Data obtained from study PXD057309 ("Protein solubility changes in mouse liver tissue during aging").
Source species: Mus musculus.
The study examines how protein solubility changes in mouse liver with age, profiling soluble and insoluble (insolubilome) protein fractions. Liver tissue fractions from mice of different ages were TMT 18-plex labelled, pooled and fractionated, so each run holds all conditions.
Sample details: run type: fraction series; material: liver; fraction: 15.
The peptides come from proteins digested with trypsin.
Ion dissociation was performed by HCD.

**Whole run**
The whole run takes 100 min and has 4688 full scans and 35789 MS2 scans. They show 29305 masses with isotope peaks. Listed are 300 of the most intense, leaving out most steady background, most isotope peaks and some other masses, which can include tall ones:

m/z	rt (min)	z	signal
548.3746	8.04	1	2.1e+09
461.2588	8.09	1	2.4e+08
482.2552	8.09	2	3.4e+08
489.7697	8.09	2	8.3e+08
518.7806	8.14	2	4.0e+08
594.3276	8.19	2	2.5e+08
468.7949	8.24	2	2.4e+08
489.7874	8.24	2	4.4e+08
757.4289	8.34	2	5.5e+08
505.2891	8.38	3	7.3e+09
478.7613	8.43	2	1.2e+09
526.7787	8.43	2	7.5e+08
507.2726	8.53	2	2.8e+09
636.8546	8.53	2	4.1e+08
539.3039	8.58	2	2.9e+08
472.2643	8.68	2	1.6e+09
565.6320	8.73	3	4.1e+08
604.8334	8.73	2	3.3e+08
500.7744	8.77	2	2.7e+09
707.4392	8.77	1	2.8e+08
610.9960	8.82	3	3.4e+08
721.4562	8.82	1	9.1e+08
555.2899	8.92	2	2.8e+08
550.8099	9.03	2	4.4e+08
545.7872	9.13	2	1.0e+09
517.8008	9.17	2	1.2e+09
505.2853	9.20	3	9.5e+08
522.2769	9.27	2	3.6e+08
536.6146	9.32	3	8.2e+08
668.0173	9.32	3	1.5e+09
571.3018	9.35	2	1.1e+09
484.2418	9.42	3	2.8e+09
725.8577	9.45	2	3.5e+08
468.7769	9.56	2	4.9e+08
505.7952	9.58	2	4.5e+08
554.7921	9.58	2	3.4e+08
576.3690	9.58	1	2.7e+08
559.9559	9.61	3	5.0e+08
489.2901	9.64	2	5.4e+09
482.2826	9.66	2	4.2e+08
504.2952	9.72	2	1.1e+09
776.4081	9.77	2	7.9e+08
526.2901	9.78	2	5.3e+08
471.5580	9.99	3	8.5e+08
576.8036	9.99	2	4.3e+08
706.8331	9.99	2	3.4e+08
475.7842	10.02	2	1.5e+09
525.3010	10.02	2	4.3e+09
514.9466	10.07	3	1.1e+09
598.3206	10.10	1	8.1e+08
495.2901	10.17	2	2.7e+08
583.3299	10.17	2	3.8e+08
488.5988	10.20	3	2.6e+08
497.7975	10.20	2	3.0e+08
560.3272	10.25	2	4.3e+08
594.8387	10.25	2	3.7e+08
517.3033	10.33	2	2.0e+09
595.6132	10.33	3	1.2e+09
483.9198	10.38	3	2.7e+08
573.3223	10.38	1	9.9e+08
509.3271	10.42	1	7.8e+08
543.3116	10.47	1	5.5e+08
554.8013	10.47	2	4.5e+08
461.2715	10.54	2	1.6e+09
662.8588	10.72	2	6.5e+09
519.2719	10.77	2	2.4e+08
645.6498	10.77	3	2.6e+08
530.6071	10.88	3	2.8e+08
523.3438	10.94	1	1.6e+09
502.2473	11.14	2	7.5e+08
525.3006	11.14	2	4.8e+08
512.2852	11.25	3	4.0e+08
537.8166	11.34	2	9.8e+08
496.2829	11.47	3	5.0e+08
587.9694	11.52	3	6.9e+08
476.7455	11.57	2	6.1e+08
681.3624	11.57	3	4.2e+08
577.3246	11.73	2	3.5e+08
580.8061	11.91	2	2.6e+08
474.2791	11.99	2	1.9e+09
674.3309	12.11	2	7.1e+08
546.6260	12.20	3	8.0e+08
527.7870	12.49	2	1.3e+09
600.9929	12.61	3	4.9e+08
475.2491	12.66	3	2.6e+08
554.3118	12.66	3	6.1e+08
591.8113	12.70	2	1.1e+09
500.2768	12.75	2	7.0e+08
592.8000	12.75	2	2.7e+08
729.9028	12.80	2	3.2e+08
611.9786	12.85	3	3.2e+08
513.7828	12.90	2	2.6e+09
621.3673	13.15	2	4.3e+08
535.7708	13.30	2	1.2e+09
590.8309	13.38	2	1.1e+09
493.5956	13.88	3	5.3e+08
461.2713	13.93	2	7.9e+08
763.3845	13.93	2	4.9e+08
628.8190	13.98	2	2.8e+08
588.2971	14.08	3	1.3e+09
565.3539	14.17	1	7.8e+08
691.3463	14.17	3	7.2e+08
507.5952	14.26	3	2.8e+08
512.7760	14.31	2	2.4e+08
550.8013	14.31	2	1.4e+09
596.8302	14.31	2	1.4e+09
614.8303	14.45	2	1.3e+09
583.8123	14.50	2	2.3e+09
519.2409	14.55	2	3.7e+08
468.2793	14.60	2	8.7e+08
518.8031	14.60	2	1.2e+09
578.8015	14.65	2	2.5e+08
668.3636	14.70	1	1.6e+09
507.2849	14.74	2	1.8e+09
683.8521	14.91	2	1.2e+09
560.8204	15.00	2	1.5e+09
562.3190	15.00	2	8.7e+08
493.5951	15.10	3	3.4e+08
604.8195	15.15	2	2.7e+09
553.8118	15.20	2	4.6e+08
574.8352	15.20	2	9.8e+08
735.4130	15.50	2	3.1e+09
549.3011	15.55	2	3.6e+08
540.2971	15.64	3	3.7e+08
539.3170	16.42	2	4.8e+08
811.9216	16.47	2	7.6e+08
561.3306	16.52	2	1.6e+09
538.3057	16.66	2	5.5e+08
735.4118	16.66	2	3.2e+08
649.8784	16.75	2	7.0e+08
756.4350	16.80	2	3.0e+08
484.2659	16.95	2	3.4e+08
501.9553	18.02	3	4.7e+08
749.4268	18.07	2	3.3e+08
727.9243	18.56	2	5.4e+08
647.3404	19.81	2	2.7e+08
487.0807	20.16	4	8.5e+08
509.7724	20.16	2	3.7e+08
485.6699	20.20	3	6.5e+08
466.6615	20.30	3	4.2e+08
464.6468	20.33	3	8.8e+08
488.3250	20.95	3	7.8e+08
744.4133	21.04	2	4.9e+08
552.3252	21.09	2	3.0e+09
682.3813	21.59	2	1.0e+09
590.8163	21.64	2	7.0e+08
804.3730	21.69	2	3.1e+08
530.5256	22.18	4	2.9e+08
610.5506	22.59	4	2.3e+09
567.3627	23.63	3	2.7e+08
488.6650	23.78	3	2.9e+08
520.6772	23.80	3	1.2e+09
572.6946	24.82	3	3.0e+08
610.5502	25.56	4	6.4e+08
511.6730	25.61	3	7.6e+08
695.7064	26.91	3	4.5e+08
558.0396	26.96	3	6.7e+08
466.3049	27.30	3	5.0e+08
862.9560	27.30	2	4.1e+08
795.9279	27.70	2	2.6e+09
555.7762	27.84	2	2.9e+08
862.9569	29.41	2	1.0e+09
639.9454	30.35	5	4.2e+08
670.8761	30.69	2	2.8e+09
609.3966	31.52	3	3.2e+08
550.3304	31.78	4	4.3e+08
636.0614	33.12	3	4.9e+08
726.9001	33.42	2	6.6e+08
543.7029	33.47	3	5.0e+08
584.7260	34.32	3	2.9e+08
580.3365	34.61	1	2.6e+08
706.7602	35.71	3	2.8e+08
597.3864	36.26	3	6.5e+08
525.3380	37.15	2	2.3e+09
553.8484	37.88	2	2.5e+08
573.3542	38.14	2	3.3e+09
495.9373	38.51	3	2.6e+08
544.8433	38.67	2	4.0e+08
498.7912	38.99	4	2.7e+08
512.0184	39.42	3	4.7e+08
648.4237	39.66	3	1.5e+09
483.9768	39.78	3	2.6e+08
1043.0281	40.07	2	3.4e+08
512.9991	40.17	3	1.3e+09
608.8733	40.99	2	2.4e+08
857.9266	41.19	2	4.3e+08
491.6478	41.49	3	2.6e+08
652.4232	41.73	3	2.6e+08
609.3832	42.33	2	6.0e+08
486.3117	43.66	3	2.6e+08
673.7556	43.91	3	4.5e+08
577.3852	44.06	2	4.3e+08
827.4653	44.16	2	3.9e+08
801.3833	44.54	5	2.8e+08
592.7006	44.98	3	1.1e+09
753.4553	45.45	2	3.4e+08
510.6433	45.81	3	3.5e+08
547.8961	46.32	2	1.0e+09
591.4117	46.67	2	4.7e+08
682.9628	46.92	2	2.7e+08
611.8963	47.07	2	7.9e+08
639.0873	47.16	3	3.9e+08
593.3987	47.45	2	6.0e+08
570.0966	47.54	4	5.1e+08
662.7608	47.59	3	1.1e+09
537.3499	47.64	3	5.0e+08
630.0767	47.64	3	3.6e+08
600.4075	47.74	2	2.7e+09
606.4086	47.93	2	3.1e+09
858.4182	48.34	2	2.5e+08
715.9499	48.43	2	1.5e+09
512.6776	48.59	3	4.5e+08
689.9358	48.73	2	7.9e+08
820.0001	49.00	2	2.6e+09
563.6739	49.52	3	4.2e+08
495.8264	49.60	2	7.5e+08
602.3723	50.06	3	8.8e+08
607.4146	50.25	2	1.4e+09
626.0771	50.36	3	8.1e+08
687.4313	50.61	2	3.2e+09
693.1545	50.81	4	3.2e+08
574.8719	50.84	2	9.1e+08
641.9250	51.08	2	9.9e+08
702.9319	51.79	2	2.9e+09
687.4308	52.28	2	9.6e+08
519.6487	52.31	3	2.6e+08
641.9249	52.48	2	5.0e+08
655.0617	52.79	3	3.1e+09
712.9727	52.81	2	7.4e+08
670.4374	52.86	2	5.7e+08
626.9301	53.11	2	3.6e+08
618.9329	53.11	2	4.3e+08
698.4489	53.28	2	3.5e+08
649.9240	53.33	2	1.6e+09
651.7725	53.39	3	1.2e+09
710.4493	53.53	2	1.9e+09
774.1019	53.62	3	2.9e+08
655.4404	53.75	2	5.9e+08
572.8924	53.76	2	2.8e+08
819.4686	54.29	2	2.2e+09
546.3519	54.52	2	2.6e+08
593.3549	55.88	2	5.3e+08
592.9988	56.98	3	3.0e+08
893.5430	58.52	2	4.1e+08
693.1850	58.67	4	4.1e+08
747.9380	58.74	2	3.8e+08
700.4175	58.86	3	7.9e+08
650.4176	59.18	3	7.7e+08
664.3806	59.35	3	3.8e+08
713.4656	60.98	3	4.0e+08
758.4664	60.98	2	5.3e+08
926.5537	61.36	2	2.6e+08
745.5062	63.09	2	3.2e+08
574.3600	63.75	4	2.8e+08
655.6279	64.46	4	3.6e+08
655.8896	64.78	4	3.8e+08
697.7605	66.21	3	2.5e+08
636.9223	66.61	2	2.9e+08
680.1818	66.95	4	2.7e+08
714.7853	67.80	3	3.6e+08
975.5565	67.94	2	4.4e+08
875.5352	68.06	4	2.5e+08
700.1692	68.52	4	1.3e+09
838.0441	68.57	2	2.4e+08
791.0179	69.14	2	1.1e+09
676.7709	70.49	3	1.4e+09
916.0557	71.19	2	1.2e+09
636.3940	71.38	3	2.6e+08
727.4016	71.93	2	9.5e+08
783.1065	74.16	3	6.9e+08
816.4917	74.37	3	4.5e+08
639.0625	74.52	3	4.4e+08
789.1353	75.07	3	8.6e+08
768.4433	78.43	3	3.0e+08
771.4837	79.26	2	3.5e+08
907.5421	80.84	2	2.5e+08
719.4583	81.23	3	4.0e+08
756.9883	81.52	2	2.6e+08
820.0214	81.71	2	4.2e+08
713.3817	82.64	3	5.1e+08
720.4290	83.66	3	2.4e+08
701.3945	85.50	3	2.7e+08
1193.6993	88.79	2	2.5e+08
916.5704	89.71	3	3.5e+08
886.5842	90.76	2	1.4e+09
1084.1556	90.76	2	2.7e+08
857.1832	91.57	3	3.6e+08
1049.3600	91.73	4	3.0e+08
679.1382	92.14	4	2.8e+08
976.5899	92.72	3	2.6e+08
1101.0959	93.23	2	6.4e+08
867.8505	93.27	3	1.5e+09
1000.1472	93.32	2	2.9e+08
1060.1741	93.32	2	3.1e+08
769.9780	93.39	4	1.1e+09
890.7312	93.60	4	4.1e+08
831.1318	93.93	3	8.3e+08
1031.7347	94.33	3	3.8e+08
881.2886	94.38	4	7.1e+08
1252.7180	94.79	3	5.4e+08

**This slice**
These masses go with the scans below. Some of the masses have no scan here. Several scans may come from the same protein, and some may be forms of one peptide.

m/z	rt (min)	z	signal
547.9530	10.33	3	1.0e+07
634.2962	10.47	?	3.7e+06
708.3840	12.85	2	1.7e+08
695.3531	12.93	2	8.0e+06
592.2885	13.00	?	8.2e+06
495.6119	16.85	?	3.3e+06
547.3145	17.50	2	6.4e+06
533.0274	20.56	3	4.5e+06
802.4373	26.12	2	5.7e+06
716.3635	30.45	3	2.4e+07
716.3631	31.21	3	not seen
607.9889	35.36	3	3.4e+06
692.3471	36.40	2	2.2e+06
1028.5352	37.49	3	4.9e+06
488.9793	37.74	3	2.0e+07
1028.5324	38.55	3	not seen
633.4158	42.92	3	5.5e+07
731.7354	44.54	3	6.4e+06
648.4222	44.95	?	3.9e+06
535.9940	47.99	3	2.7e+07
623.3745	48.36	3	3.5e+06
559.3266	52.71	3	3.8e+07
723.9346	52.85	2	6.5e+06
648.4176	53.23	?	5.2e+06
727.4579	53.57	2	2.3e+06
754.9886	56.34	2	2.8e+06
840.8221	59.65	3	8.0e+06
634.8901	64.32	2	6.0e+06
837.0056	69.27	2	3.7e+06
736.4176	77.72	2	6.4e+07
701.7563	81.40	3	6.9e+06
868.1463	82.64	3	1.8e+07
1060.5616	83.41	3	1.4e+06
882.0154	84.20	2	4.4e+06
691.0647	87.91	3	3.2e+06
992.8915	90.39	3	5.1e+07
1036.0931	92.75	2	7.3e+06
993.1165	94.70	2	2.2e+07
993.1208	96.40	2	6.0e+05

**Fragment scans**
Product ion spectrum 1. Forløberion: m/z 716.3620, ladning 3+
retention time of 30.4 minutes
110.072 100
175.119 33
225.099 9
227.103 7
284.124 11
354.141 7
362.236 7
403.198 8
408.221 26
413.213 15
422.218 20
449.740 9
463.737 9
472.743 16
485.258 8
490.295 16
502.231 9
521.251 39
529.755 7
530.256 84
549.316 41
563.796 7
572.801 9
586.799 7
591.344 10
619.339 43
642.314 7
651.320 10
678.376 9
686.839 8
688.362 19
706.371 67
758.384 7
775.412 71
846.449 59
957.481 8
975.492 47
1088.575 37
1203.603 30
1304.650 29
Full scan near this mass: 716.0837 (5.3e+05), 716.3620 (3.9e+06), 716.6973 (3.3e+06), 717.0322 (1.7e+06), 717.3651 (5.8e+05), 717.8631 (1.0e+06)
Identified fragments:
110.072 → Imm-H
175.119 → y1
225.099 → internal SH
227.103 → internal PE
284.124 → internal PEG
354.141 → internal ESH
362.236 → b1
413.213 → b5-H2O^2
422.218 → b5^2
463.737 → b6-H2O^2
472.743 → b6^2
490.295 → b2
502.231 → internal PEGFA
521.251 → b7-H2O^2
530.256 → b7^2
549.316 → y5
586.799 → b8^2
591.344 → a3
619.339 → b3
642.314 → b9-H2O^2
651.320 → b9^2
678.376 → a4
686.839 → b10^2
688.362 → b4-H2O
706.371 → b4
758.384 → y7-NH3
775.412 → y7
846.449 → y8
957.481 → y9-H2O
975.492 → y9
1088.575 → y10
1203.603 → y11
1304.650 → y12
First choice: [TMTpro]-GQESHTDIEAPEGFAVR (99%)
Protein: Complement C1r subcomponent-like protein (C1rl, Q3UZ09)

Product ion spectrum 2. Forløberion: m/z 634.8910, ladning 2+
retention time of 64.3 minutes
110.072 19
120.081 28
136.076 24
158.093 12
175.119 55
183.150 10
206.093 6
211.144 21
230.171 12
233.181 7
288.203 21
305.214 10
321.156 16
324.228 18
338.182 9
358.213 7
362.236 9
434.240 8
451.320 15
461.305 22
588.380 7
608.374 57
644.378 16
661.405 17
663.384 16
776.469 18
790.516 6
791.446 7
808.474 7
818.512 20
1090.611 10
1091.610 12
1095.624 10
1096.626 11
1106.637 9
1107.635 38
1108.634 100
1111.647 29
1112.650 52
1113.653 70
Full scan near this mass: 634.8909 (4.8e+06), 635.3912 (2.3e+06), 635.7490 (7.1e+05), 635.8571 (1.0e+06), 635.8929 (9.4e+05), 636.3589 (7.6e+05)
Identified fragments:
120.081 → Imm-F
136.076 → Imm-Y
158.093 → y1-NH3
175.119 → y1
305.214 → tag ion
321.156 → y2-NH3
324.228 → internal PLL
338.182 → y2
358.213 → internal FPL
362.236 → b1
434.240 → y3-NH3
461.305 → b2
608.374 → b3
644.378 → y5-NH3
661.405 → y5
790.516 → a5
791.446 → y6-NH3
808.474 → y6
818.512 → b5
First choice: [TMTpro]-GVFPLLYR (99%)
Protein: Pyruvate kinase PKLR (Pklr, P53657)

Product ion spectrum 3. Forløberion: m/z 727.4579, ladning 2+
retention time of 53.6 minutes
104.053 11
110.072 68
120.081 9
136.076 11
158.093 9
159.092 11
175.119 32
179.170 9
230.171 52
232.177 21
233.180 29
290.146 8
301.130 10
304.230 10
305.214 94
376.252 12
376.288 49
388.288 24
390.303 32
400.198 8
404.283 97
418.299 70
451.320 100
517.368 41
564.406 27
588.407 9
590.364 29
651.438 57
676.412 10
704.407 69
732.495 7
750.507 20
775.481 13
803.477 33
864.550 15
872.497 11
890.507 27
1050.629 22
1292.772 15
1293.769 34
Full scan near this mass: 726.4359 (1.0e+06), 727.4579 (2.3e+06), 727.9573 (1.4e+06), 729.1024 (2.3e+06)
Identified fragments:
159.092 → Imm-W
301.130 → internal WN
305.214 → tag ion
376.288 → a1
400.198 → internal WNV
404.283 → b1
451.320 → y1
564.406 → y2
590.364 → b2
651.438 → y3
676.412 → a3
704.407 → b3
732.495 → y4-H2O
750.507 → y4
775.481 → a4
803.477 → b4
864.550 → y5
872.497 → b5-H2O
890.507 → b5
1050.629 → y6
First choice: [TMTpro]-VWNVSLK[TMTpro] (99%)
Protein: E3 ubiquitin-protein ligase TRIM7 (Trim7, Q923T7)

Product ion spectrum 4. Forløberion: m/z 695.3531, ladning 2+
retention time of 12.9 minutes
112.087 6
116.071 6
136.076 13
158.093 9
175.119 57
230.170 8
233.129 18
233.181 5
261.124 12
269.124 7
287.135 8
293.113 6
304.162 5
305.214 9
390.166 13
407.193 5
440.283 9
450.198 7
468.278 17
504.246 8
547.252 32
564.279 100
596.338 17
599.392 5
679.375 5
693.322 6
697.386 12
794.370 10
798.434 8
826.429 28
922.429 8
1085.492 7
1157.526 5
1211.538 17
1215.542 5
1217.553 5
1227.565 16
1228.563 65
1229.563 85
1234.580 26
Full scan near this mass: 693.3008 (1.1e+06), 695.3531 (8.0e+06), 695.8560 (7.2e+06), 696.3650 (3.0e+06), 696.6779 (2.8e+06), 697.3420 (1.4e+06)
Identified fragments:
112.087 → Imm-R-NH3
136.076 → Imm-Y
158.093 → y1-NH3
175.119 → y1
233.129 → internal PY-CO
261.124 → internal PY
287.135 → y2-NH3
293.113 → internal YE
304.162 → y2
305.214 → tag ion
390.166 → internal EPY
440.283 → a1
450.198 → y3-NH3
468.278 → b1
547.252 → y4-NH3
564.279 → y4
596.338 → b2
679.375 → b3-H2O
693.322 → y5
697.386 → b3
794.370 → y6
798.434 → a4
826.429 → b4
922.429 → y7
First choice: [TMTpro]-YQTEPYER (99%)
Protein: Peptidyl-prolyl cis-trans isomerase-like 4 (Ppil4, Q9CXG3)

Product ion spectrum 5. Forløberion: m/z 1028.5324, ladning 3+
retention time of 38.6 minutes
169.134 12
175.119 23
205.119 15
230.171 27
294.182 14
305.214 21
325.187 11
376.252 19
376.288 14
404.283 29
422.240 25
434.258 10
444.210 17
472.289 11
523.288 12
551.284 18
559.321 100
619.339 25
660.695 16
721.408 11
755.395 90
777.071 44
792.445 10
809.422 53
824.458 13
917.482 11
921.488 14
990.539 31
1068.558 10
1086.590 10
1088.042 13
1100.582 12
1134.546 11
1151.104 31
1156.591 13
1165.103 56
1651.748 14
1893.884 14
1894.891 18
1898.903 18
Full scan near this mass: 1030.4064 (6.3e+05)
Identified fragments:
205.119 → y2
294.182 → internal PPV
305.214 → tag ion
325.187 → internal PVQ
376.252 → b1
422.240 → internal PPVQ
444.210 → y4-H2O
551.284 → internal PPVQE
619.339 → b4
755.395 → y7
990.539 → b14^2
1100.582 → b16^2
1156.591 → b17-NH3^2
1165.103 → b17^2
First choice: [TMTpro]-AAGDETGAK[TMTpro]VERADGYEPPVQESV (90%)
Protein: Small ribosomal subunit protein eS1 (Rps3a, P97351)

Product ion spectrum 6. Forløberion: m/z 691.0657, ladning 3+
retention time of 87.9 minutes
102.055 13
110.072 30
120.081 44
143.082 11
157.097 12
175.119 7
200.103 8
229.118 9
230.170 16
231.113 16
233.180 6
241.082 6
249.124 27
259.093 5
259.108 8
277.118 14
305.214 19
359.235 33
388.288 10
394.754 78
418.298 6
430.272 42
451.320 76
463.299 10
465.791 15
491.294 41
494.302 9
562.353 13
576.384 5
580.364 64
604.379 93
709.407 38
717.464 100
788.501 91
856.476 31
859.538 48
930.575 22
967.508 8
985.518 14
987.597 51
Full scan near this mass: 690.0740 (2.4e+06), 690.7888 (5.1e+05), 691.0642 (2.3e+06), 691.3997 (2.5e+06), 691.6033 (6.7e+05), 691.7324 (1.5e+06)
Identified fragments:
102.055 → Imm-E
120.081 → Imm-F
143.082 → internal AA
157.097 → internal GV
200.103 → internal AAG
229.118 → internal VE
241.082 → internal EE-H2O
249.124 → internal EF-CO
259.093 → internal EE
259.108 → internal EF-H2O
277.118 → internal EF
305.214 → tag ion
451.320 → y1
463.299 → a1
491.294 → b1
562.353 → y2-H2O
576.384 → a2
580.364 → y2
604.379 → b2
709.407 → y3
717.464 → b3
788.501 → b4
856.476 → y4
859.538 → b5
930.575 → b6
967.508 → y5-H2O
985.518 → y5
987.597 → b7
First choice: [TMTpro]-WLLAAAGVEFEEK[TMTpro] (99%)
Protein: Glutathione S-transferase A1 (Gsta1, P13745) (or a close relative)

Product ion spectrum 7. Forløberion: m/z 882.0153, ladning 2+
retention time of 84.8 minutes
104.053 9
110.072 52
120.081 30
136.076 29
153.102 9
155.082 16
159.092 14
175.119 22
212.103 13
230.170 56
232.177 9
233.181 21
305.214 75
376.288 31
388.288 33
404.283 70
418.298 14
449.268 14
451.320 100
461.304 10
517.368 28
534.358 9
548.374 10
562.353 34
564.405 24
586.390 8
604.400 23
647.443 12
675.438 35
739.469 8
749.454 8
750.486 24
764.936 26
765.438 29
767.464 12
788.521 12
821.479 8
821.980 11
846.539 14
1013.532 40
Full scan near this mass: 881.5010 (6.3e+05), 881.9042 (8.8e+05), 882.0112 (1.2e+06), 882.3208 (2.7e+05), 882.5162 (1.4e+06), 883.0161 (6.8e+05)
Identified fragments:
104.053 → Imm-M
136.076 → Imm-Y
159.092 → Imm-W
305.214 → tag ion
376.288 → a1
404.283 → b1
451.320 → y1
517.368 → b2
564.405 → y2
586.390 → b3-H2O
604.400 → b3
739.469 → a4
749.454 → b4-H2O
750.486 → y3
767.464 → b4
1013.532 → b6
First choice: [TMTpro]-VLSYMDWIK[TMTpro] (90%)
Protein: Complement C1r subcomponent-like protein (C1rl, Q3UZ09)

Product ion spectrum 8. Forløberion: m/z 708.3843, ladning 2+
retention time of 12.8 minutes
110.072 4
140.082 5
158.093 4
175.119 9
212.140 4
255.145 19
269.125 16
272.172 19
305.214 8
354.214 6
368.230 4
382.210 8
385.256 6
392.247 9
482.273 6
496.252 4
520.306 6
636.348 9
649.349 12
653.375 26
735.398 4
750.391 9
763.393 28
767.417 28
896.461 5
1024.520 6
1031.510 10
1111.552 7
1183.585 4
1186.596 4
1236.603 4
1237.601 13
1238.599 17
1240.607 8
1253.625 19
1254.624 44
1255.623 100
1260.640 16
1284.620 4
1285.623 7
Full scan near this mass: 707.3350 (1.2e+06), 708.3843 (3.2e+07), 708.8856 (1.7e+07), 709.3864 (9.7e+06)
Identified fragments:
158.093 → y1-NH3
175.119 → y1
255.145 → y2-NH3
269.125 → internal NPG
272.172 → y2
305.214 → tag ion
368.230 → y3-NH3
382.210 → internal PGNL
385.256 → y3
392.247 → b1
482.273 → y4-NH3
520.306 → b2
636.348 → y6-NH3
649.349 → b3
653.375 → y6
735.398 → a4
750.391 → y7-NH3
763.393 → b4
767.417 → y7
896.461 → y8
1024.520 → y9
1031.510 → b7
First choice: [TMTpro]-SQENPGNLPR (99%)
Protein: Protein FAM234A (Fam234a, Q8C0Z1)

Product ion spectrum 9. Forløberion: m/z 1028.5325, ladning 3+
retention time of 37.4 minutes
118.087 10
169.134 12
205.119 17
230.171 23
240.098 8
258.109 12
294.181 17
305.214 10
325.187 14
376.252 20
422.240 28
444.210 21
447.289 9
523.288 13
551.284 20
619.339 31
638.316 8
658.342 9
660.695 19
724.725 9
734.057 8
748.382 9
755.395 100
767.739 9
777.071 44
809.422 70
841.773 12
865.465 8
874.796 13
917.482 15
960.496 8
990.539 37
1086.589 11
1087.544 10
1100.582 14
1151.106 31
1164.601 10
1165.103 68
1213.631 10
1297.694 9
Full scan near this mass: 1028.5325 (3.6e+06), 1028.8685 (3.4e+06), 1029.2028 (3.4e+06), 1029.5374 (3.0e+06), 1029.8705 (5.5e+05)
Same precursor as scan 5. Shared peaks include that scan's b1, b4, b14^2, b16^2, b17^2, y2 and y7.
Identified fragments:
118.087 → y1
205.119 → y2
240.098 → internal QE-H2O
258.109 → internal QE
294.181 → internal PPV
305.214 → tag ion
325.187 → internal PVQ
376.252 → b1
422.240 → internal PPVQ
444.210 → y4-H2O
447.289 → b2
551.284 → internal PPVQE
619.339 → b4
638.316 → internal PPVQES
658.342 → y6
748.382 → b5
755.395 → y7
990.539 → b14^2
1100.582 → b16^2
1165.103 → b17^2
1213.631 → b18^2
First choice: [TMTpro]-AAGDETGAK[TMTpro]VERADGYEPPVQESV (90%)
Protein: Small ribosomal subunit protein eS1 (Rps3a, P97351)

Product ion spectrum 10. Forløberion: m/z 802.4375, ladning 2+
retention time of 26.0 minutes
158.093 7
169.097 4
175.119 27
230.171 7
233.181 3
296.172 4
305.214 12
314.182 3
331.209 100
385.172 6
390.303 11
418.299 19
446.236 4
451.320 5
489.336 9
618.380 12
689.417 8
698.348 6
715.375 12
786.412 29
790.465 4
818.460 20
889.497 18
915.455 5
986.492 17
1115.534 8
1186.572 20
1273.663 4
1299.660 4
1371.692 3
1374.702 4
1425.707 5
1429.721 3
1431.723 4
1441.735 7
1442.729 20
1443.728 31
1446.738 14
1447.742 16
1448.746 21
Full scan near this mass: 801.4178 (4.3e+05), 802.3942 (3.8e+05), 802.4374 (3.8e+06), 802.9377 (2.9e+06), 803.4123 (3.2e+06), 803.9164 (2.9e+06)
Identified fragments:
158.093 → y1-NH3
169.097 → internal AP
175.119 → y1
305.214 → tag ion
314.182 → y3-NH3
331.209 → y3
385.172 → internal PATD
390.303 → a1
418.299 → b1
446.236 → y4
489.336 → b2
618.380 → b3
689.417 → b4
698.348 → y7-NH3
715.375 → y7
786.412 → y8
790.465 → a5
818.460 → b5
889.497 → b6
915.455 → y9
986.492 → y10
1115.534 → y11
1186.572 → y12
1273.663 → b10
First choice: [TMTpro]-LAEAEAPATDGVR (99%)
Protein: Protein Shroom2 (Shroom2, A2ALU4)

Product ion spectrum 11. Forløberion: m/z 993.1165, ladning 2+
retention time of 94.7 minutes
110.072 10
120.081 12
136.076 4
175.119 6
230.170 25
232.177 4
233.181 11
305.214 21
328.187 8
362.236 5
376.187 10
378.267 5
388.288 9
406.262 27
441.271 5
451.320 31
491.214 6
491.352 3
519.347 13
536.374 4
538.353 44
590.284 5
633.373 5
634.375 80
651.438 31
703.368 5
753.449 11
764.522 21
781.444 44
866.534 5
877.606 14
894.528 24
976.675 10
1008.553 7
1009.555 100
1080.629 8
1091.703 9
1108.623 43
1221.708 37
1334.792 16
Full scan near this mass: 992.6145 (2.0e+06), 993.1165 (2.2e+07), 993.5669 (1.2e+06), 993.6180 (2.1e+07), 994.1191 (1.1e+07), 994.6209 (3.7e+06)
Identified fragments:
120.081 → Imm-F
305.214 → tag ion
328.187 → internal IDV
376.187 → internal LDF
378.267 → a1
406.262 → b1
441.271 → internal IDVL
451.320 → y1
491.214 → internal DFID
491.352 → a2
519.347 → b2
538.353 → y2
634.375 → b3
651.438 → y3
753.449 → a4
764.522 → y4
781.444 → b4
866.534 → a5
877.606 → y5
894.528 → b5
976.675 → y6
1009.555 → b6
1080.629 → a7
1091.703 → y7
1108.623 → b7
1221.708 → b8
1334.792 → b9
First choice: [TMTpro]-TLDFIDVLLLSK[TMTpro] (99%)
Protein: Cytochrome P450 CYP4F15 (Cyp4f15, Q99N18) (or a close relative)

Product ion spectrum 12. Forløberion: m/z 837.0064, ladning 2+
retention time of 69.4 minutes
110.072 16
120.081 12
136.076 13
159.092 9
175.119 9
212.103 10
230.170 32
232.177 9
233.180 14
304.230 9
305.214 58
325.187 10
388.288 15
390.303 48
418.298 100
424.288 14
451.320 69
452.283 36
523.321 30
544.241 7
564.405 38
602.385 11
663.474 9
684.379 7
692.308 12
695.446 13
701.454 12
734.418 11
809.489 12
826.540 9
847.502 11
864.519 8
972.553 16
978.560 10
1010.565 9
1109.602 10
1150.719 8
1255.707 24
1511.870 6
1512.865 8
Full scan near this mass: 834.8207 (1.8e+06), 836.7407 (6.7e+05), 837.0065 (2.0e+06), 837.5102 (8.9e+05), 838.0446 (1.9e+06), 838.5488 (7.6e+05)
Identified fragments:
136.076 → Imm-Y
305.214 → tag ion
390.303 → a1
418.298 → b1
451.320 → y1
564.405 → y2
602.385 → b3
692.308 → internal PSVYNM
695.446 → y3
701.454 → b4
809.489 → y4
864.519 → b5
972.553 → y5
978.560 → b6
1109.602 → b7
1255.707 → y8
First choice: [TMTpro]-LPSVYNMIK[TMTpro] (99%)
Protein: Adenosine 3'-phospho 5'-phosphosulfate transporter 2 (Slc35b3, Q922Q5)

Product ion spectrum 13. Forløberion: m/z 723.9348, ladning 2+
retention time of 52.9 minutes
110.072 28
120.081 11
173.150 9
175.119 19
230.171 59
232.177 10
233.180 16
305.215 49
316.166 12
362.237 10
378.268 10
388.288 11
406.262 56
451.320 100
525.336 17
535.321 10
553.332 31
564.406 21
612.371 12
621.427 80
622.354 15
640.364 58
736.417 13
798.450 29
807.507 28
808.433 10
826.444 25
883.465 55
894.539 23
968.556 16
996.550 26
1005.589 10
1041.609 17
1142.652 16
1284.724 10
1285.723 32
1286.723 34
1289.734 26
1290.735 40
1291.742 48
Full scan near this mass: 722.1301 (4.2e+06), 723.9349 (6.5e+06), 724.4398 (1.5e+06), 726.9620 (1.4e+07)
Identified fragments:
120.081 → Imm-F
305.215 → tag ion
378.268 → a1
406.262 → b1
451.320 → y1
525.336 → a2
535.321 → b2-H2O
553.332 → b2
564.406 → y2
612.371 → a3
621.427 → y3
622.354 → b3-H2O
640.364 → b3
798.450 → a4
807.507 → y4
808.433 → b4-H2O
826.444 → b4
883.465 → b5
894.539 → y5
968.556 → a6
996.550 → b6
1041.609 → y6
First choice: [TMTpro]-TFSWGIK[TMTpro] (99%)
Protein: Nucleotide sugar transporter SLC35D1 (Slc35d1, A2AKQ0)

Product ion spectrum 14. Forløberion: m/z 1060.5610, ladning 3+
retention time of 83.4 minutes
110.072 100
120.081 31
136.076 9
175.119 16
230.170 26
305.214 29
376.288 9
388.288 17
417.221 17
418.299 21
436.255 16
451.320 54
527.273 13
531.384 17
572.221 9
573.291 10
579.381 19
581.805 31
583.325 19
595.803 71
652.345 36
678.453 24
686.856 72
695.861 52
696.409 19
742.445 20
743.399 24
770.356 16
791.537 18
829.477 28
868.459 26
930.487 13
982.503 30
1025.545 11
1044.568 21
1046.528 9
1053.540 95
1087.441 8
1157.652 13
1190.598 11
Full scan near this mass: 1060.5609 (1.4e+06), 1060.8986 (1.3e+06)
Identified fragments:
110.072 → Imm-H
120.081 → Imm-F
136.076 → Imm-Y
305.214 → tag ion
436.255 → b1
451.320 → y1
579.381 → y2
583.325 → b2
595.803 → b8^2
652.345 → b9^2
686.856 → b10-H2O^2
695.861 → b10^2
696.409 → b3
742.445 → y3
743.399 → b11-H2O^2
829.477 → y4
868.459 → b5
930.487 → b14^2
982.503 → b6
1025.545 → a7
1044.568 → y6
1053.540 → b7
1157.652 → y7
1190.598 → b8
First choice: [TMTpro]-MFLGDNAHLSIINEYLSQSYQK[TMTpro] (99%)
Protein: Ras GTPase-activating-like protein IQGAP1 (Iqgap1, Q9JKF1)

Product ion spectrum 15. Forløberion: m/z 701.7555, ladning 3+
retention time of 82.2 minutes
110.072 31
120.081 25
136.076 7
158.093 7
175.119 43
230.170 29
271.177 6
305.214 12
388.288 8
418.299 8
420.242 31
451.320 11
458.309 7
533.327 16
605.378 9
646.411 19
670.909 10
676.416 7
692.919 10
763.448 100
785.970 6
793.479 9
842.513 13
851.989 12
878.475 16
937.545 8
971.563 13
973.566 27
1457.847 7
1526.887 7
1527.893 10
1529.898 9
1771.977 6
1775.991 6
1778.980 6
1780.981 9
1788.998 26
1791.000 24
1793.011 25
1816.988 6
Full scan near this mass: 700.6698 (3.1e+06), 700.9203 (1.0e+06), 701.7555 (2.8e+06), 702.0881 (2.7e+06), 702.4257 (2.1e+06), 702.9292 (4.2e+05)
Identified fragments:
120.081 → Imm-F
158.093 → y1-NH3
175.119 → y1
271.177 → y2-NH3
305.214 → tag ion
420.242 → b1
458.309 → y4
533.327 → b2
605.378 → y5
646.411 → b3
670.909 → b6^2
676.416 → y6
763.448 → y7
785.970 → y11^2
793.479 → b4
842.513 → y12^2
851.989 → b10^2
878.475 → y8
1457.847 → y10
First choice: [TMTpro]-DLLFK[TMTpro]DSAFGLLR (99%)
Protein: Serotransferrin (Tf, Q921I1)

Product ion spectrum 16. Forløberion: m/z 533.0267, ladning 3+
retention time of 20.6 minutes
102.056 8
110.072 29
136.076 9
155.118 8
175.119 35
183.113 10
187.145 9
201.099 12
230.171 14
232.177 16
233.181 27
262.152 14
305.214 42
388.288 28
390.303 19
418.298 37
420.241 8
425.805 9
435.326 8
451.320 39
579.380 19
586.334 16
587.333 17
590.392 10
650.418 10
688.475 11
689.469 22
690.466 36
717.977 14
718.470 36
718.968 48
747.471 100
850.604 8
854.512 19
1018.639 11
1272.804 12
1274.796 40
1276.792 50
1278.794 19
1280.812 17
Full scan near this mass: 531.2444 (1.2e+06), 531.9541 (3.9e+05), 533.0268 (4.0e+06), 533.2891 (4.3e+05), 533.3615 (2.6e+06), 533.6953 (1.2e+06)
Identified fragments:
305.214 → tag ion
390.303 → a1
418.298 → b1
425.805 → b2^2
451.320 → y1
579.380 → y3
590.392 → y6^2
747.471 → y5
850.604 → b2
First choice: [TMTpro]-LK[TMTpro]APAGK[TMTpro] (80%) / [TMTpro]-LK[TMTpro]PAAGK[TMTpro] (15%)
Protein: Transcription factor SOX-11 (Sox11, Q7M6Y2), if the peptide is right

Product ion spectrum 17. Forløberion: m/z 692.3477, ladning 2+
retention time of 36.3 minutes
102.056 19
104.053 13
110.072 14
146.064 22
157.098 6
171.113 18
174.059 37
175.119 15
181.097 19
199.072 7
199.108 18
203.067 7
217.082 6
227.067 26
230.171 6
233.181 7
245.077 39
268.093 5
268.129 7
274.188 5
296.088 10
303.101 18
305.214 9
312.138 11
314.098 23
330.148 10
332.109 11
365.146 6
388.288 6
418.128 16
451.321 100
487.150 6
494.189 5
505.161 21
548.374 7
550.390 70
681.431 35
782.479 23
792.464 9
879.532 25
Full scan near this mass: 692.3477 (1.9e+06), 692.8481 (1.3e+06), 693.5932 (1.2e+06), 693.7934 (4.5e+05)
Identified fragments:
102.056 → Imm-E
104.053 → Imm-M
146.064 → a1
171.113 → internal PT-CO
174.059 → b1
181.097 → internal PT-H2O
199.108 → internal PT
203.067 → internal DS
217.082 → internal ED-CO
227.067 → internal ED-H2O
245.077 → internal ED
303.101 → b2
305.214 → tag ion
312.138 → internal PTM-H2O
314.098 → internal EDS-H2O
330.148 → internal PTM
332.109 → internal EDS
418.128 → b3
451.321 → y1
487.150 → b4-H2O
505.161 → b4
550.390 → y2
681.431 → y3
782.479 → y4
879.532 → y5
First choice: [Acetyl]-MEDSPTMVK[TMTpro] (99%)
Protein: Urea transporter 1 (Slc14a1, Q8VHL0)

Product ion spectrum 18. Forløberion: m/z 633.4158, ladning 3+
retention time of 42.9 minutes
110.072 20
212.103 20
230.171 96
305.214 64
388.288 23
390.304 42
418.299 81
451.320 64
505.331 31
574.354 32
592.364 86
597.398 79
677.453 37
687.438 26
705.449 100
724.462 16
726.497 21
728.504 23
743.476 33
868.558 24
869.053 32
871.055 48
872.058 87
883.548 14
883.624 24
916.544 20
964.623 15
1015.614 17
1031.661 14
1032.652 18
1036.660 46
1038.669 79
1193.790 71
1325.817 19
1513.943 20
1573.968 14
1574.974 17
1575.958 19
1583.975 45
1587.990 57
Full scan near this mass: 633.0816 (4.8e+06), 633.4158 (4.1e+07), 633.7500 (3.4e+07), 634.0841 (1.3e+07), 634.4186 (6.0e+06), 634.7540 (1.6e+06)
Identified fragments:
212.103 → internal PN
305.214 → tag ion
390.304 → a1
418.299 → b1
451.320 → y1
505.331 → b2
574.354 → b3-H2O
592.364 → b3
597.398 → y5^2
677.453 → a4
687.438 → b4-H2O
705.449 → b4
724.462 → b8^2
743.476 → internal PNVK[TMTpro]
883.624 → y2
916.544 → b6
1015.614 → b7
1193.790 → y5
First choice: [TMTpro]-ISSLPNVK[TMTpro]K[TMTpro] (99%)
Protein: Glutathione S-transferase A1 (Gsta1, P13745) (or a close relative)

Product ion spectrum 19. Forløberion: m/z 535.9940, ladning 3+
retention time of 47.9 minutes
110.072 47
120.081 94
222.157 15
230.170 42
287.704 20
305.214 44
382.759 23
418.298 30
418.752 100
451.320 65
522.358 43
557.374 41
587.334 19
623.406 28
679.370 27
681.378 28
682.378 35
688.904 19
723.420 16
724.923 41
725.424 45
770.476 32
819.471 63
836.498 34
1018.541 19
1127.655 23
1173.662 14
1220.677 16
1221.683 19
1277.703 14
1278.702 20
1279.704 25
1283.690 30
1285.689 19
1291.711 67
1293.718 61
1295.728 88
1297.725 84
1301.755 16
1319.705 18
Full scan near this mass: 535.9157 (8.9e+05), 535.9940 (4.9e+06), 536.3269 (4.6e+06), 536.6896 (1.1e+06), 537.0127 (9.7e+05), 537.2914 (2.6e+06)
Identified fragments:
120.081 → Imm-F
287.704 → b2^2
305.214 → tag ion
418.298 → b1
418.752 → b4^2
451.320 → y1
522.358 → y2
557.374 → b2-NH3
623.406 → y3
770.476 → y4
819.471 → b4-NH3
836.498 → b4
First choice: [TMTpro]-LRFDFTAK[TMTpro] (99%)
Protein: Alanine--tRNA ligase, cytoplasmic (Aars1, Q8BGQ7)

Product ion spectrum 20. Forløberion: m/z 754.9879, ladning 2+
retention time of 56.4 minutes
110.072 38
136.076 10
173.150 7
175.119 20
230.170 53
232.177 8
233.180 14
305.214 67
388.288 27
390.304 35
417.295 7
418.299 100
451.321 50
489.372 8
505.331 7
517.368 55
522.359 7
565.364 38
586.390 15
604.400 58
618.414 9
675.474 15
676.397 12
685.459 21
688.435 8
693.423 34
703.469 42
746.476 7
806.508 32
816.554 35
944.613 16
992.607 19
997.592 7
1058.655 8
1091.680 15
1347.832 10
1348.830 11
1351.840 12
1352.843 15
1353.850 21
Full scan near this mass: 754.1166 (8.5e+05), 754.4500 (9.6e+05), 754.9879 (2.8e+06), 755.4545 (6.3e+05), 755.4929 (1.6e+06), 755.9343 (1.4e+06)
Identified fragments:
305.214 → tag ion
390.304 → a1
418.299 → b1
451.321 → y1
489.372 → a2
517.368 → b2
565.364 → y2
586.390 → b3-H2O
604.400 → b3
675.474 → a4
676.397 → y3-NH3
685.459 → b4-H2O
693.423 → y3
703.469 → b4
746.476 → parent-NH3^2
806.508 → y4
816.554 → b5
944.613 → b6
992.607 → y6
1058.655 → b7
1091.680 → y7
First choice: [TMTpro]-LVSVLQNK[TMTpro] (99%)
Protein: Alanine--tRNA ligase, cytoplasmic (Aars1, Q8BGQ7)

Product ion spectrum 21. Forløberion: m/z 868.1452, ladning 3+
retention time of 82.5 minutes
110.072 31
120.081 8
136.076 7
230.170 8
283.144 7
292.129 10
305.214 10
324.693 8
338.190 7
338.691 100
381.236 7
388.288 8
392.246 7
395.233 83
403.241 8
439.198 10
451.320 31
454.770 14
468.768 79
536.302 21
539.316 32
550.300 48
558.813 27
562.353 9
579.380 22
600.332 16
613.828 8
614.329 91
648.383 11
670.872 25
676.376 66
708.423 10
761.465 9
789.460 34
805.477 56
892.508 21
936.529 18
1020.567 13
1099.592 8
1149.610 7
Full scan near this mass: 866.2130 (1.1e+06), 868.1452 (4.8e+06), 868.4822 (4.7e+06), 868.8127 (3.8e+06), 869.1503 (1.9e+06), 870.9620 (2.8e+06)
Identified fragments:
110.072 → Imm-H
120.081 → Imm-F
136.076 → Imm-Y
292.129 → internal YQ
305.214 → tag ion
338.691 → b3^2
392.246 → b1
395.233 → b4^2
403.241 → y4^2
439.198 → internal FYQ
451.320 → y1
468.768 → b5^2
539.316 → b2
550.300 → b6^2
562.353 → y2-NH3
579.380 → y2
614.329 → b7^2
648.383 → a3
670.872 → b8^2
676.376 → b3
708.423 → y3
761.465 → a4
789.460 → b4
805.477 → y4
892.508 → y5
936.529 → b5
1020.567 → y7
1099.592 → b6
1149.610 → y8
First choice: [TMTpro]-SFHIFYQLIEGASPEQK[TMTpro] (99%)
Protein: Unconventional myosin-Ie (Myo1e, E9Q634)

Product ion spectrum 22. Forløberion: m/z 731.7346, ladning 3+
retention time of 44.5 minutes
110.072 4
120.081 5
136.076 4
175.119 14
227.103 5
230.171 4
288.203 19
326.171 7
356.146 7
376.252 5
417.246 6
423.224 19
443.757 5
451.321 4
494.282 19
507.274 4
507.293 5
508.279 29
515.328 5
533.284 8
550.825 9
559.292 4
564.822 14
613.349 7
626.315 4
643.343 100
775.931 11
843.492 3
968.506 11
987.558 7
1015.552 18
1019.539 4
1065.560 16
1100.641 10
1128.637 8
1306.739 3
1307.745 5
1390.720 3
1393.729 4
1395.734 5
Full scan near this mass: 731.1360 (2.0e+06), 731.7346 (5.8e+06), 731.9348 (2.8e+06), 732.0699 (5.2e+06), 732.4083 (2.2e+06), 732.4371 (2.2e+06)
Identified fragments:
175.119 → y1
227.103 → internal PE
288.203 → y2
326.171 → internal PLD
356.146 → internal PEE
417.246 → y3
423.224 → internal PPLD
443.757 → b5^2
508.279 → b6^2
515.328 → b2-NH3
533.284 → y9^2
564.822 → b7^2
613.349 → b8^2
626.315 → y5-NH3
643.343 → y5
775.931 → b11^2
968.506 → y8
987.558 → a6
1015.552 → b6
1065.560 → y9
1100.641 → a7
1128.637 → b7
First choice: [TMTpro]-RAPEQELPPLDPEEIR (98%)
Protein: Ribonucleoprotein PTB-binding 1 (Raver1, Q9CW46)

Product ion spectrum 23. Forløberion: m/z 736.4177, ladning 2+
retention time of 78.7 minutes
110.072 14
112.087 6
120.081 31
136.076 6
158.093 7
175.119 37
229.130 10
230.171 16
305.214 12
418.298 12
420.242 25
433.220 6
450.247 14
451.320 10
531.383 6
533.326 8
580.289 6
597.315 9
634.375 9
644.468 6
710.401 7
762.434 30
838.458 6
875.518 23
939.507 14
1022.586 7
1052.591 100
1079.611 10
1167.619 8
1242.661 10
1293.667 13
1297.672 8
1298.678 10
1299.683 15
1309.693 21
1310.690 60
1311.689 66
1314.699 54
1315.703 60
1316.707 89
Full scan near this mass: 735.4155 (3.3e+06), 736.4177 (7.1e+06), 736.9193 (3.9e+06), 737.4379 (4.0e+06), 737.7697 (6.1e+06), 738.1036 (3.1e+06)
Identified fragments:
112.087 → Imm-R-NH3
120.081 → Imm-F
158.093 → y1-NH3
175.119 → y1
229.130 → y2-NH3
305.214 → tag ion
420.242 → b1
433.220 → y4-NH3
450.247 → y4
533.326 → b2
580.289 → y5-NH3
597.315 → y5
634.375 → b3
710.401 → y6
762.434 → b4
838.458 → y7
875.518 → b5
939.507 → y8
1022.586 → b6
1052.591 → y9
1079.611 → b7
First choice: [TMTpro]-DLTQLFGFAR (99%)
Protein: Dipeptidyl peptidase 2 (Dpp7, Q9ET22)

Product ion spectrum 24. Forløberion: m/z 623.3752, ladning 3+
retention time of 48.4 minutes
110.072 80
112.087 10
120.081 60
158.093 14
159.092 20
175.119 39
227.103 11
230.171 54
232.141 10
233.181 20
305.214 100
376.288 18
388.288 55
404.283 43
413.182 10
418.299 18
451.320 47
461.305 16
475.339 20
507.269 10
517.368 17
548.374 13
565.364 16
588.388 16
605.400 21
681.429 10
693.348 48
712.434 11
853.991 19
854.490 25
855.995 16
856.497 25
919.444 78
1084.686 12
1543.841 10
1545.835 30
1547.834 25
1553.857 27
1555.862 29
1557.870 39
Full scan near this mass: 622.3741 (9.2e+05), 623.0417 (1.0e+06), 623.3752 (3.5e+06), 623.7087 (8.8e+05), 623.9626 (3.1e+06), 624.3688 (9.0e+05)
Identified fragments:
112.087 → Imm-R-NH3
120.081 → Imm-F
158.093 → y1-NH3
159.092 → Imm-W
175.119 → y1
232.141 → y2
305.214 → tag ion
376.288 → a1
404.283 → b1
413.182 → internal PEW
475.339 → b3^2
507.269 → y4
517.368 → b2
588.388 → b5^2
681.429 → b6^2
693.348 → y5
919.444 → y7
First choice: [TMTpro]-VLK[TMTpro]PEWFQGR (99%)
Protein: 7SK snRNA methylphosphate capping enzyme (Mepce, Q8K3A9)

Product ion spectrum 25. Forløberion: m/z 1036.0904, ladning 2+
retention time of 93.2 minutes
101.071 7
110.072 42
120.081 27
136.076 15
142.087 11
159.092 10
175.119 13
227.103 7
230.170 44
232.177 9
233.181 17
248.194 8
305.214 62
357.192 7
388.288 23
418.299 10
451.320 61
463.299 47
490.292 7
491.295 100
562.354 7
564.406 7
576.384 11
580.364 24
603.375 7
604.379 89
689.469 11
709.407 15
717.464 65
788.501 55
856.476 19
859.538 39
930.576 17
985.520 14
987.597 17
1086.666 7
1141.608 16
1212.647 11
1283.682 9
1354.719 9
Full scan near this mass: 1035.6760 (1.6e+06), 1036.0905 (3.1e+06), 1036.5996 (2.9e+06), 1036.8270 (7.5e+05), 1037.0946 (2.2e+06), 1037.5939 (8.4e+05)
Same neutral mass as scan 6, in a different charge state, but 5 min later. The peaks in common include scan 6's b5, b6, b7, y1, y2, y3, y4 and y5.
Identified fragments:
120.081 → Imm-F
159.092 → Imm-W
305.214 → tag ion
451.320 → y1
463.299 → a1
491.295 → b1
562.354 → y2-H2O
576.384 → a2
580.364 → y2
604.379 → b2
689.469 → a3
709.407 → y3
717.464 → b3
788.501 → b4
856.476 → y4
859.538 → b5
930.576 → b6
985.520 → y5
987.597 → b7
1086.666 → b8
1141.608 → y7
1212.647 → y8
1283.682 → y9
1354.719 → y10
First choice: [TMTpro]-WLLAAAGVEFEEK[TMTpro] (99%)
Protein: Glutathione S-transferase A1 (Gsta1, P13745) (or a close relative)

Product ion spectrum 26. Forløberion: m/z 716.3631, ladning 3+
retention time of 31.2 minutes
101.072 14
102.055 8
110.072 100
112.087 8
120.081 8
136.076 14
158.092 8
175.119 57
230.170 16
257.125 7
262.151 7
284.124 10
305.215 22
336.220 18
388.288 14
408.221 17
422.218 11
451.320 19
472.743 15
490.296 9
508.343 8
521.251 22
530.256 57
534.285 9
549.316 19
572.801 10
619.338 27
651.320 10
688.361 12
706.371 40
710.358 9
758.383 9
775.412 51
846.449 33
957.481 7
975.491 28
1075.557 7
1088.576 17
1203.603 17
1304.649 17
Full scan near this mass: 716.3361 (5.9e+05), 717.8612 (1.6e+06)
Same precursor as scan 1. Shared peaks include scan 1's y1, y5, y7, y8, y9, y10, y11 and y12.
Identified fragments:
101.072 → Imm-Q
102.055 → Imm-E
110.072 → Imm-H
112.087 → Imm-R-NH3
120.081 → Imm-F
158.092 → y1-NH3
175.119 → y1
284.124 → internal PEG
305.215 → tag ion
422.218 → b5^2
472.743 → b6^2
490.296 → b2
521.251 → b7-H2O^2
530.256 → b7^2
549.316 → y5
619.338 → b3
651.320 → b9^2
688.361 → b4-H2O
706.371 → b4
710.358 → parent-H2O^3
758.383 → y7-NH3
775.412 → y7
846.449 → y8
957.481 → y9-H2O
975.491 → y9
1088.576 → y10
1203.603 → y11
1304.649 → y12
First choice: [TMTpro]-GQESHTDIEAPEGFAVR (99%)
Protein: Complement C1r subcomponent-like protein (C1rl, Q3UZ09)

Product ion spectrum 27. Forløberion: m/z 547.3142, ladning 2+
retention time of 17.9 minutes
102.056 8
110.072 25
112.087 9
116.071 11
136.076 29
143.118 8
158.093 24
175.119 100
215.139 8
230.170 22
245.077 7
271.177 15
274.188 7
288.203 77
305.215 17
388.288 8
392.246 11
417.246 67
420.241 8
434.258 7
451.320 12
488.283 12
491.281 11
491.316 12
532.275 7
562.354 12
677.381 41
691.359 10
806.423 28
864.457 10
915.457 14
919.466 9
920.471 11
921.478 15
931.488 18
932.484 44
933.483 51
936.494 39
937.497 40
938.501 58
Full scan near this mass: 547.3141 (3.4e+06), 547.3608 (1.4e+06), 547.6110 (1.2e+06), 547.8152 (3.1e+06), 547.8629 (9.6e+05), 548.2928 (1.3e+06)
Identified fragments:
102.056 → Imm-E
112.087 → Imm-R-NH3
158.093 → y1-NH3
175.119 → y1
245.077 → internal DE
271.177 → y2-NH3
288.203 → y2
305.215 → tag ion
392.246 → b1
417.246 → y3
491.316 → b2
532.275 → y4
562.354 → b3
677.381 → b4
806.423 → b5
First choice: [TMTpro]-SVADELR (99%)
Protein: Endoribonuclease ZC3H12A (Zc3h12a, Q5D1E7) (or a close relative)

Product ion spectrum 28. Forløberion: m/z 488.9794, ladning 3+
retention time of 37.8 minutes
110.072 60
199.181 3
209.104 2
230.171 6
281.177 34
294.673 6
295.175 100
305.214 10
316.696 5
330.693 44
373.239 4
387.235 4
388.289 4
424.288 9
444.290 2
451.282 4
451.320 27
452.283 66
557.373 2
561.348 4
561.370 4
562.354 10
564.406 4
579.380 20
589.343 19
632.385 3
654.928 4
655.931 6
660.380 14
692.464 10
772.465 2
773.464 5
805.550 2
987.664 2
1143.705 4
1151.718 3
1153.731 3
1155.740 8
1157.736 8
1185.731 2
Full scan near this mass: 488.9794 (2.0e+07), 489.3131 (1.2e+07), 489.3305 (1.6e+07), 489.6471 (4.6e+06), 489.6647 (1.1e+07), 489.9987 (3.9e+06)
Identified fragments:
110.072 → Imm-H
209.104 → internal HA
295.175 → b2^2
305.214 → tag ion
330.693 → b3^2
387.235 → b4^2
424.288 → a1
451.320 → y1
452.283 → b1
561.348 → a2
561.370 → y2-H2O
562.354 → y2-NH3
579.380 → y2
589.343 → b2
632.385 → a3
660.380 → b3
692.464 → y3
773.464 → b4
805.550 → y4
First choice: [TMTpro]-FHALIQK[TMTpro] (99%)
Protein: Ubiquitin carboxyl-terminal hydrolase MINDY-3 (Mindy3, Q9CV28)

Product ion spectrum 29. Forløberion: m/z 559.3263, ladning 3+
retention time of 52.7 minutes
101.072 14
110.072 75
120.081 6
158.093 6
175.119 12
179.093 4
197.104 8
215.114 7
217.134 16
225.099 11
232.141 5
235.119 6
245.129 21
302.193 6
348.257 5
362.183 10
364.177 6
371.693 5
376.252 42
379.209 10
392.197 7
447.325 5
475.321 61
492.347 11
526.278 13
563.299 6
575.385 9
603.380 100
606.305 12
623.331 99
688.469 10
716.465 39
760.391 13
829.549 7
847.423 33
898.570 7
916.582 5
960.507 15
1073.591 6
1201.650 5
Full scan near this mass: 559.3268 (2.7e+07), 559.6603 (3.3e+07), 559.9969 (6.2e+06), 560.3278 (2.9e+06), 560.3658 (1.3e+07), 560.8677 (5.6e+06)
Identified fragments:
101.072 → Imm-Q
110.072 → Imm-H
120.081 → Imm-F
158.093 → y1-NH3
175.119 → y1
197.104 → internal SH-CO
215.114 → y2-NH3
217.134 → internal PF-CO
225.099 → internal SH
232.141 → y2
235.119 → internal HP
245.129 → internal PF
348.257 → a1
362.183 → y3-NH3
376.252 → b1
379.209 → y3
392.197 → internal PFF
447.325 → a2
475.321 → b2
526.278 → y4
575.385 → a3
603.380 → b3
606.305 → y5-NH3
623.331 → y5
688.469 → a4
716.465 → b4
760.391 → y6
829.549 → b5
847.423 → y7
898.570 → b6-H2O
916.582 → b6
960.507 → y8
1073.591 → y9
1201.650 → y10
First choice: [TMTpro]-AVQIISHPFFGR (99%)
Protein: alpha-1,2-Mannosidase (Edem3, A0A087WR24)

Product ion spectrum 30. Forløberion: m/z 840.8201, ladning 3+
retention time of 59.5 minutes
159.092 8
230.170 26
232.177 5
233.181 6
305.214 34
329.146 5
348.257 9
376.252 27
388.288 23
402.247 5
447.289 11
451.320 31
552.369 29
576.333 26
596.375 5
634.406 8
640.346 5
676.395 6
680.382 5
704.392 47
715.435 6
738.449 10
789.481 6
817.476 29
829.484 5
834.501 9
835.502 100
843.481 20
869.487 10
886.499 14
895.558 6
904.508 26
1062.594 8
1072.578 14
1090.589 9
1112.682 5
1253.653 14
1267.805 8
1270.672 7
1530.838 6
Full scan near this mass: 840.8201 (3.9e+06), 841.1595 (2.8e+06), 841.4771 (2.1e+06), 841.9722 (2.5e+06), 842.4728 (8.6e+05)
Identified fragments:
159.092 → Imm-W
305.214 → tag ion
329.146 → internal AEQ
348.257 → a1
376.252 → b1
447.289 → b2
451.320 → y1
552.369 → y2
576.333 → b3
596.375 → internal YK[TMTpro]
634.406 → y5^2
676.395 → a4
704.392 → b4
738.449 → y3
789.481 → a5
817.476 → b5
835.502 → y4
843.481 → b9^2
869.487 → internal SWYK[TMTpro]
886.499 → b6-H2O
904.508 → b6
1062.594 → a7
1072.578 → b7-H2O
1090.589 → b7
1253.653 → b8
1267.805 → y5
First choice: [TMTpro]-AAEQISWYK[TMTpro]PWTK[TMTpro] (99%)
Protein: Acyl-CoA synthetase short-chain family member 3, mitochondrial (Acss3, Q14DH7)

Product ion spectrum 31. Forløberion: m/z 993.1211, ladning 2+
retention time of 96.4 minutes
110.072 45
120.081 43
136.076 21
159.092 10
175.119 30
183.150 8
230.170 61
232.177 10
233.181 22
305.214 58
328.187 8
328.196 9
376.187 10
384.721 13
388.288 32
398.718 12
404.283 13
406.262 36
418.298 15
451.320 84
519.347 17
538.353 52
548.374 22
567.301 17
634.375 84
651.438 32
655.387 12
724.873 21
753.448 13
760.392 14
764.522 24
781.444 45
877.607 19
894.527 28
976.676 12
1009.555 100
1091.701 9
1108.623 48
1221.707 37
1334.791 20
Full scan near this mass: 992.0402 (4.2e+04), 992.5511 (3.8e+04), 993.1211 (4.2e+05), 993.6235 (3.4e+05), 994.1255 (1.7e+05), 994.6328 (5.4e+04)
The same precursor as scan 11, but 2 min later. Shared peaks include scan 11's b9, y1, y2, y3, y4, y5, y6 and y7.
Identified fragments:
120.081 → Imm-F
305.214 → tag ion
328.187 → internal IDV
376.187 → internal LDF
406.262 → b1
451.320 → y1
519.347 → b2
538.353 → y2
634.375 → b3
651.438 → y3
753.448 → a4
764.522 → y4
781.444 → b4
877.607 → y5
894.527 → b5
976.676 → y6
1009.555 → b6
1091.701 → y7
1108.623 → b7
1221.707 → b8
1334.791 → b9
First choice: [TMTpro]-TLDFIDVLLLSK[TMTpro] (90%)
Protein: Cytochrome P450 CYP4F15 (Cyp4f15, Q99N18) (or a close relative)

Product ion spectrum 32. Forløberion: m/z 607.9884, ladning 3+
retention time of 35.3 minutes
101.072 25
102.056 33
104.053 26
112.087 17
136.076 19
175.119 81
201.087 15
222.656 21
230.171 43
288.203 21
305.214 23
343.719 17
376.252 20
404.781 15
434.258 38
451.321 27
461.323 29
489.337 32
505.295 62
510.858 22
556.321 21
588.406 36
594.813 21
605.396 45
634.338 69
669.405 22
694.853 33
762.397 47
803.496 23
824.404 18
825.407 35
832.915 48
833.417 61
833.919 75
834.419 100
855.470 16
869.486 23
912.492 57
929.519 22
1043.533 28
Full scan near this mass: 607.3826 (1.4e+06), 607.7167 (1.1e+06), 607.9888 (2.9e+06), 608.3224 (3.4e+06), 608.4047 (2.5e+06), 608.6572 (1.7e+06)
Identified fragments:
101.072 → Imm-Q
102.056 → Imm-E
104.053 → Imm-M
112.087 → Imm-R-NH3
175.119 → y1
201.087 → internal AE
222.656 → y3^2
288.203 → y2
305.214 → tag ion
343.719 → y5^2
434.258 → b1
505.295 → b2
556.321 → y4-NH3
594.813 → y10^2
634.338 → b3
669.405 → y5-NH3
694.853 → y12^2
762.397 → b4
855.470 → y7-NH3
912.492 → y8-NH3
929.519 → y8
1043.533 → y9-NH3
First choice: [TMTpro]-EAEQMGGELERLR (99%)
Protein: Nuclear mitotic apparatus protein 1 (Numa1, E9Q7G0)

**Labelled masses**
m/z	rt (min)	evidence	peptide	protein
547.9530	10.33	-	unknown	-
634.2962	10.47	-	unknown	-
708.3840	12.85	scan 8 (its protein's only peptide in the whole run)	[TMTpro]-SQENPGNLPR	Fam234a (rests on one peptide)
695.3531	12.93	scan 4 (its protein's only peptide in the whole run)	[TMTpro]-YQTEPYER	Ppil4 (rests on one peptide)
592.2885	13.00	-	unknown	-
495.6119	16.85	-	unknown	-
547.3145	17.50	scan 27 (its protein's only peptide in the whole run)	[TMTpro]-SVADELR	Zc3h12a (or a close relative) (rests on one peptide)
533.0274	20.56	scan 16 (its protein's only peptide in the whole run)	[TMTpro]-LK[TMTpro]APAGK[TMTpro] (uncertain)	Sox11, if the peptide is right (rests on one peptide)
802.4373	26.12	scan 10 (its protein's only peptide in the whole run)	[TMTpro]-LAEAEAPATDGVR	Shroom2 (rests on one peptide)
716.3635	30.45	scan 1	[TMTpro]-GQESHTDIEAPEGFAVR	C1rl
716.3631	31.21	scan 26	[TMTpro]-GQESHTDIEAPEGFAVR	C1rl
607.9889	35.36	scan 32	[TMTpro]-EAEQMGGELERLR	Numa1
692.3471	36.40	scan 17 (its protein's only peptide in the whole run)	[Acetyl]-MEDSPTMVK[TMTpro]	Slc14a1 (rests on one peptide)
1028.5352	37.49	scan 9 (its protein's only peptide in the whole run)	[TMTpro]-AAGDETGAK[TMTpro]VERADGYEPPVQESV	Rps3a (rests on one peptide)
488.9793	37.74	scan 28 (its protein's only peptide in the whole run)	[TMTpro]-FHALIQK[TMTpro]	Mindy3 (rests on one peptide)
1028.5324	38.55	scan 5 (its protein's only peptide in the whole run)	[TMTpro]-AAGDETGAK[TMTpro]VERADGYEPPVQESV	Rps3a (rests on one peptide)
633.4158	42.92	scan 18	[TMTpro]-ISSLPNVK[TMTpro]K[TMTpro]	Gsta1 (or a close relative)
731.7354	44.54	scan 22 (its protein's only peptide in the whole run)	[TMTpro]-RAPEQELPPLDPEEIR	Raver1 (rests on one peptide)
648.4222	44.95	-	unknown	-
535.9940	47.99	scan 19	[TMTpro]-LRFDFTAK[TMTpro]	Aars1
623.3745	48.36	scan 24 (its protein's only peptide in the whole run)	[TMTpro]-VLK[TMTpro]PEWFQGR	Mepce (rests on one peptide)
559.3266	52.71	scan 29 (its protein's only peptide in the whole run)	[TMTpro]-AVQIISHPFFGR	Edem3 (rests on one peptide)
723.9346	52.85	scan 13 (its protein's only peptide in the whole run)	[TMTpro]-TFSWGIK[TMTpro]	Slc35d1 (rests on one peptide)
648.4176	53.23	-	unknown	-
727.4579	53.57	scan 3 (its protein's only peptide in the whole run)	[TMTpro]-VWNVSLK[TMTpro]	Trim7 (rests on one peptide)
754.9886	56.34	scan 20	[TMTpro]-LVSVLQNK[TMTpro]	Aars1
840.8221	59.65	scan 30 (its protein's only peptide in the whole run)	[TMTpro]-AAEQISWYK[TMTpro]PWTK[TMTpro]	Acss3 (rests on one peptide)
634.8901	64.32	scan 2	[TMTpro]-GVFPLLYR	Pklr
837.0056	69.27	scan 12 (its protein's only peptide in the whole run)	[TMTpro]-LPSVYNMIK[TMTpro]	Slc35b3 (rests on one peptide)
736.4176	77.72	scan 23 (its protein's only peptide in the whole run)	[TMTpro]-DLTQLFGFAR	Dpp7 (rests on one peptide)
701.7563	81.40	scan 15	[TMTpro]-DLLFK[TMTpro]DSAFGLLR	Tf
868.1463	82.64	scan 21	[TMTpro]-SFHIFYQLIEGASPEQK[TMTpro]	Myo1e
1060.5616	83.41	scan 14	[TMTpro]-MFLGDNAHLSIINEYLSQSYQK[TMTpro]	Iqgap1
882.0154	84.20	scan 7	[TMTpro]-VLSYMDWIK[TMTpro]	C1rl
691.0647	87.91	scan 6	[TMTpro]-WLLAAAGVEFEEK[TMTpro]	Gsta1 (or a close relative)
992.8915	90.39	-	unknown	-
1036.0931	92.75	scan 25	[TMTpro]-WLLAAAGVEFEEK[TMTpro]	Gsta1 (or a close relative)
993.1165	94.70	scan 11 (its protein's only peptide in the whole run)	[TMTpro]-TLDFIDVLLLSK[TMTpro]	Cyp4f15 (or a close relative) (rests on one peptide)
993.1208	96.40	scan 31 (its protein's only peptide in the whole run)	[TMTpro]-TLDFIDVLLLSK[TMTpro]	Cyp4f15 (or a close relative) (rests on one peptide)

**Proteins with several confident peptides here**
- Scans 1, 7 and 26: 2 peptides of Complement C1r subcomponent-like protein (C1rl, Q3UZ09). These scans cover residues 67-83 and 467-475 of its 482 residues.
- Scans 6, 18 and 25: 2 peptides of Glutathione S-transferase A1 (Gsta1, P13745). These scans cover residues 21-33 and 188-196 of its 223 residues. Each could also come from a close relative.
- Scans 19 and 20: 2 peptides of Alanine--tRNA ligase, cytoplasmic (Aars1, Q8BGQ7). These scans cover residues 247-254 and 634-641 of its 968 residues.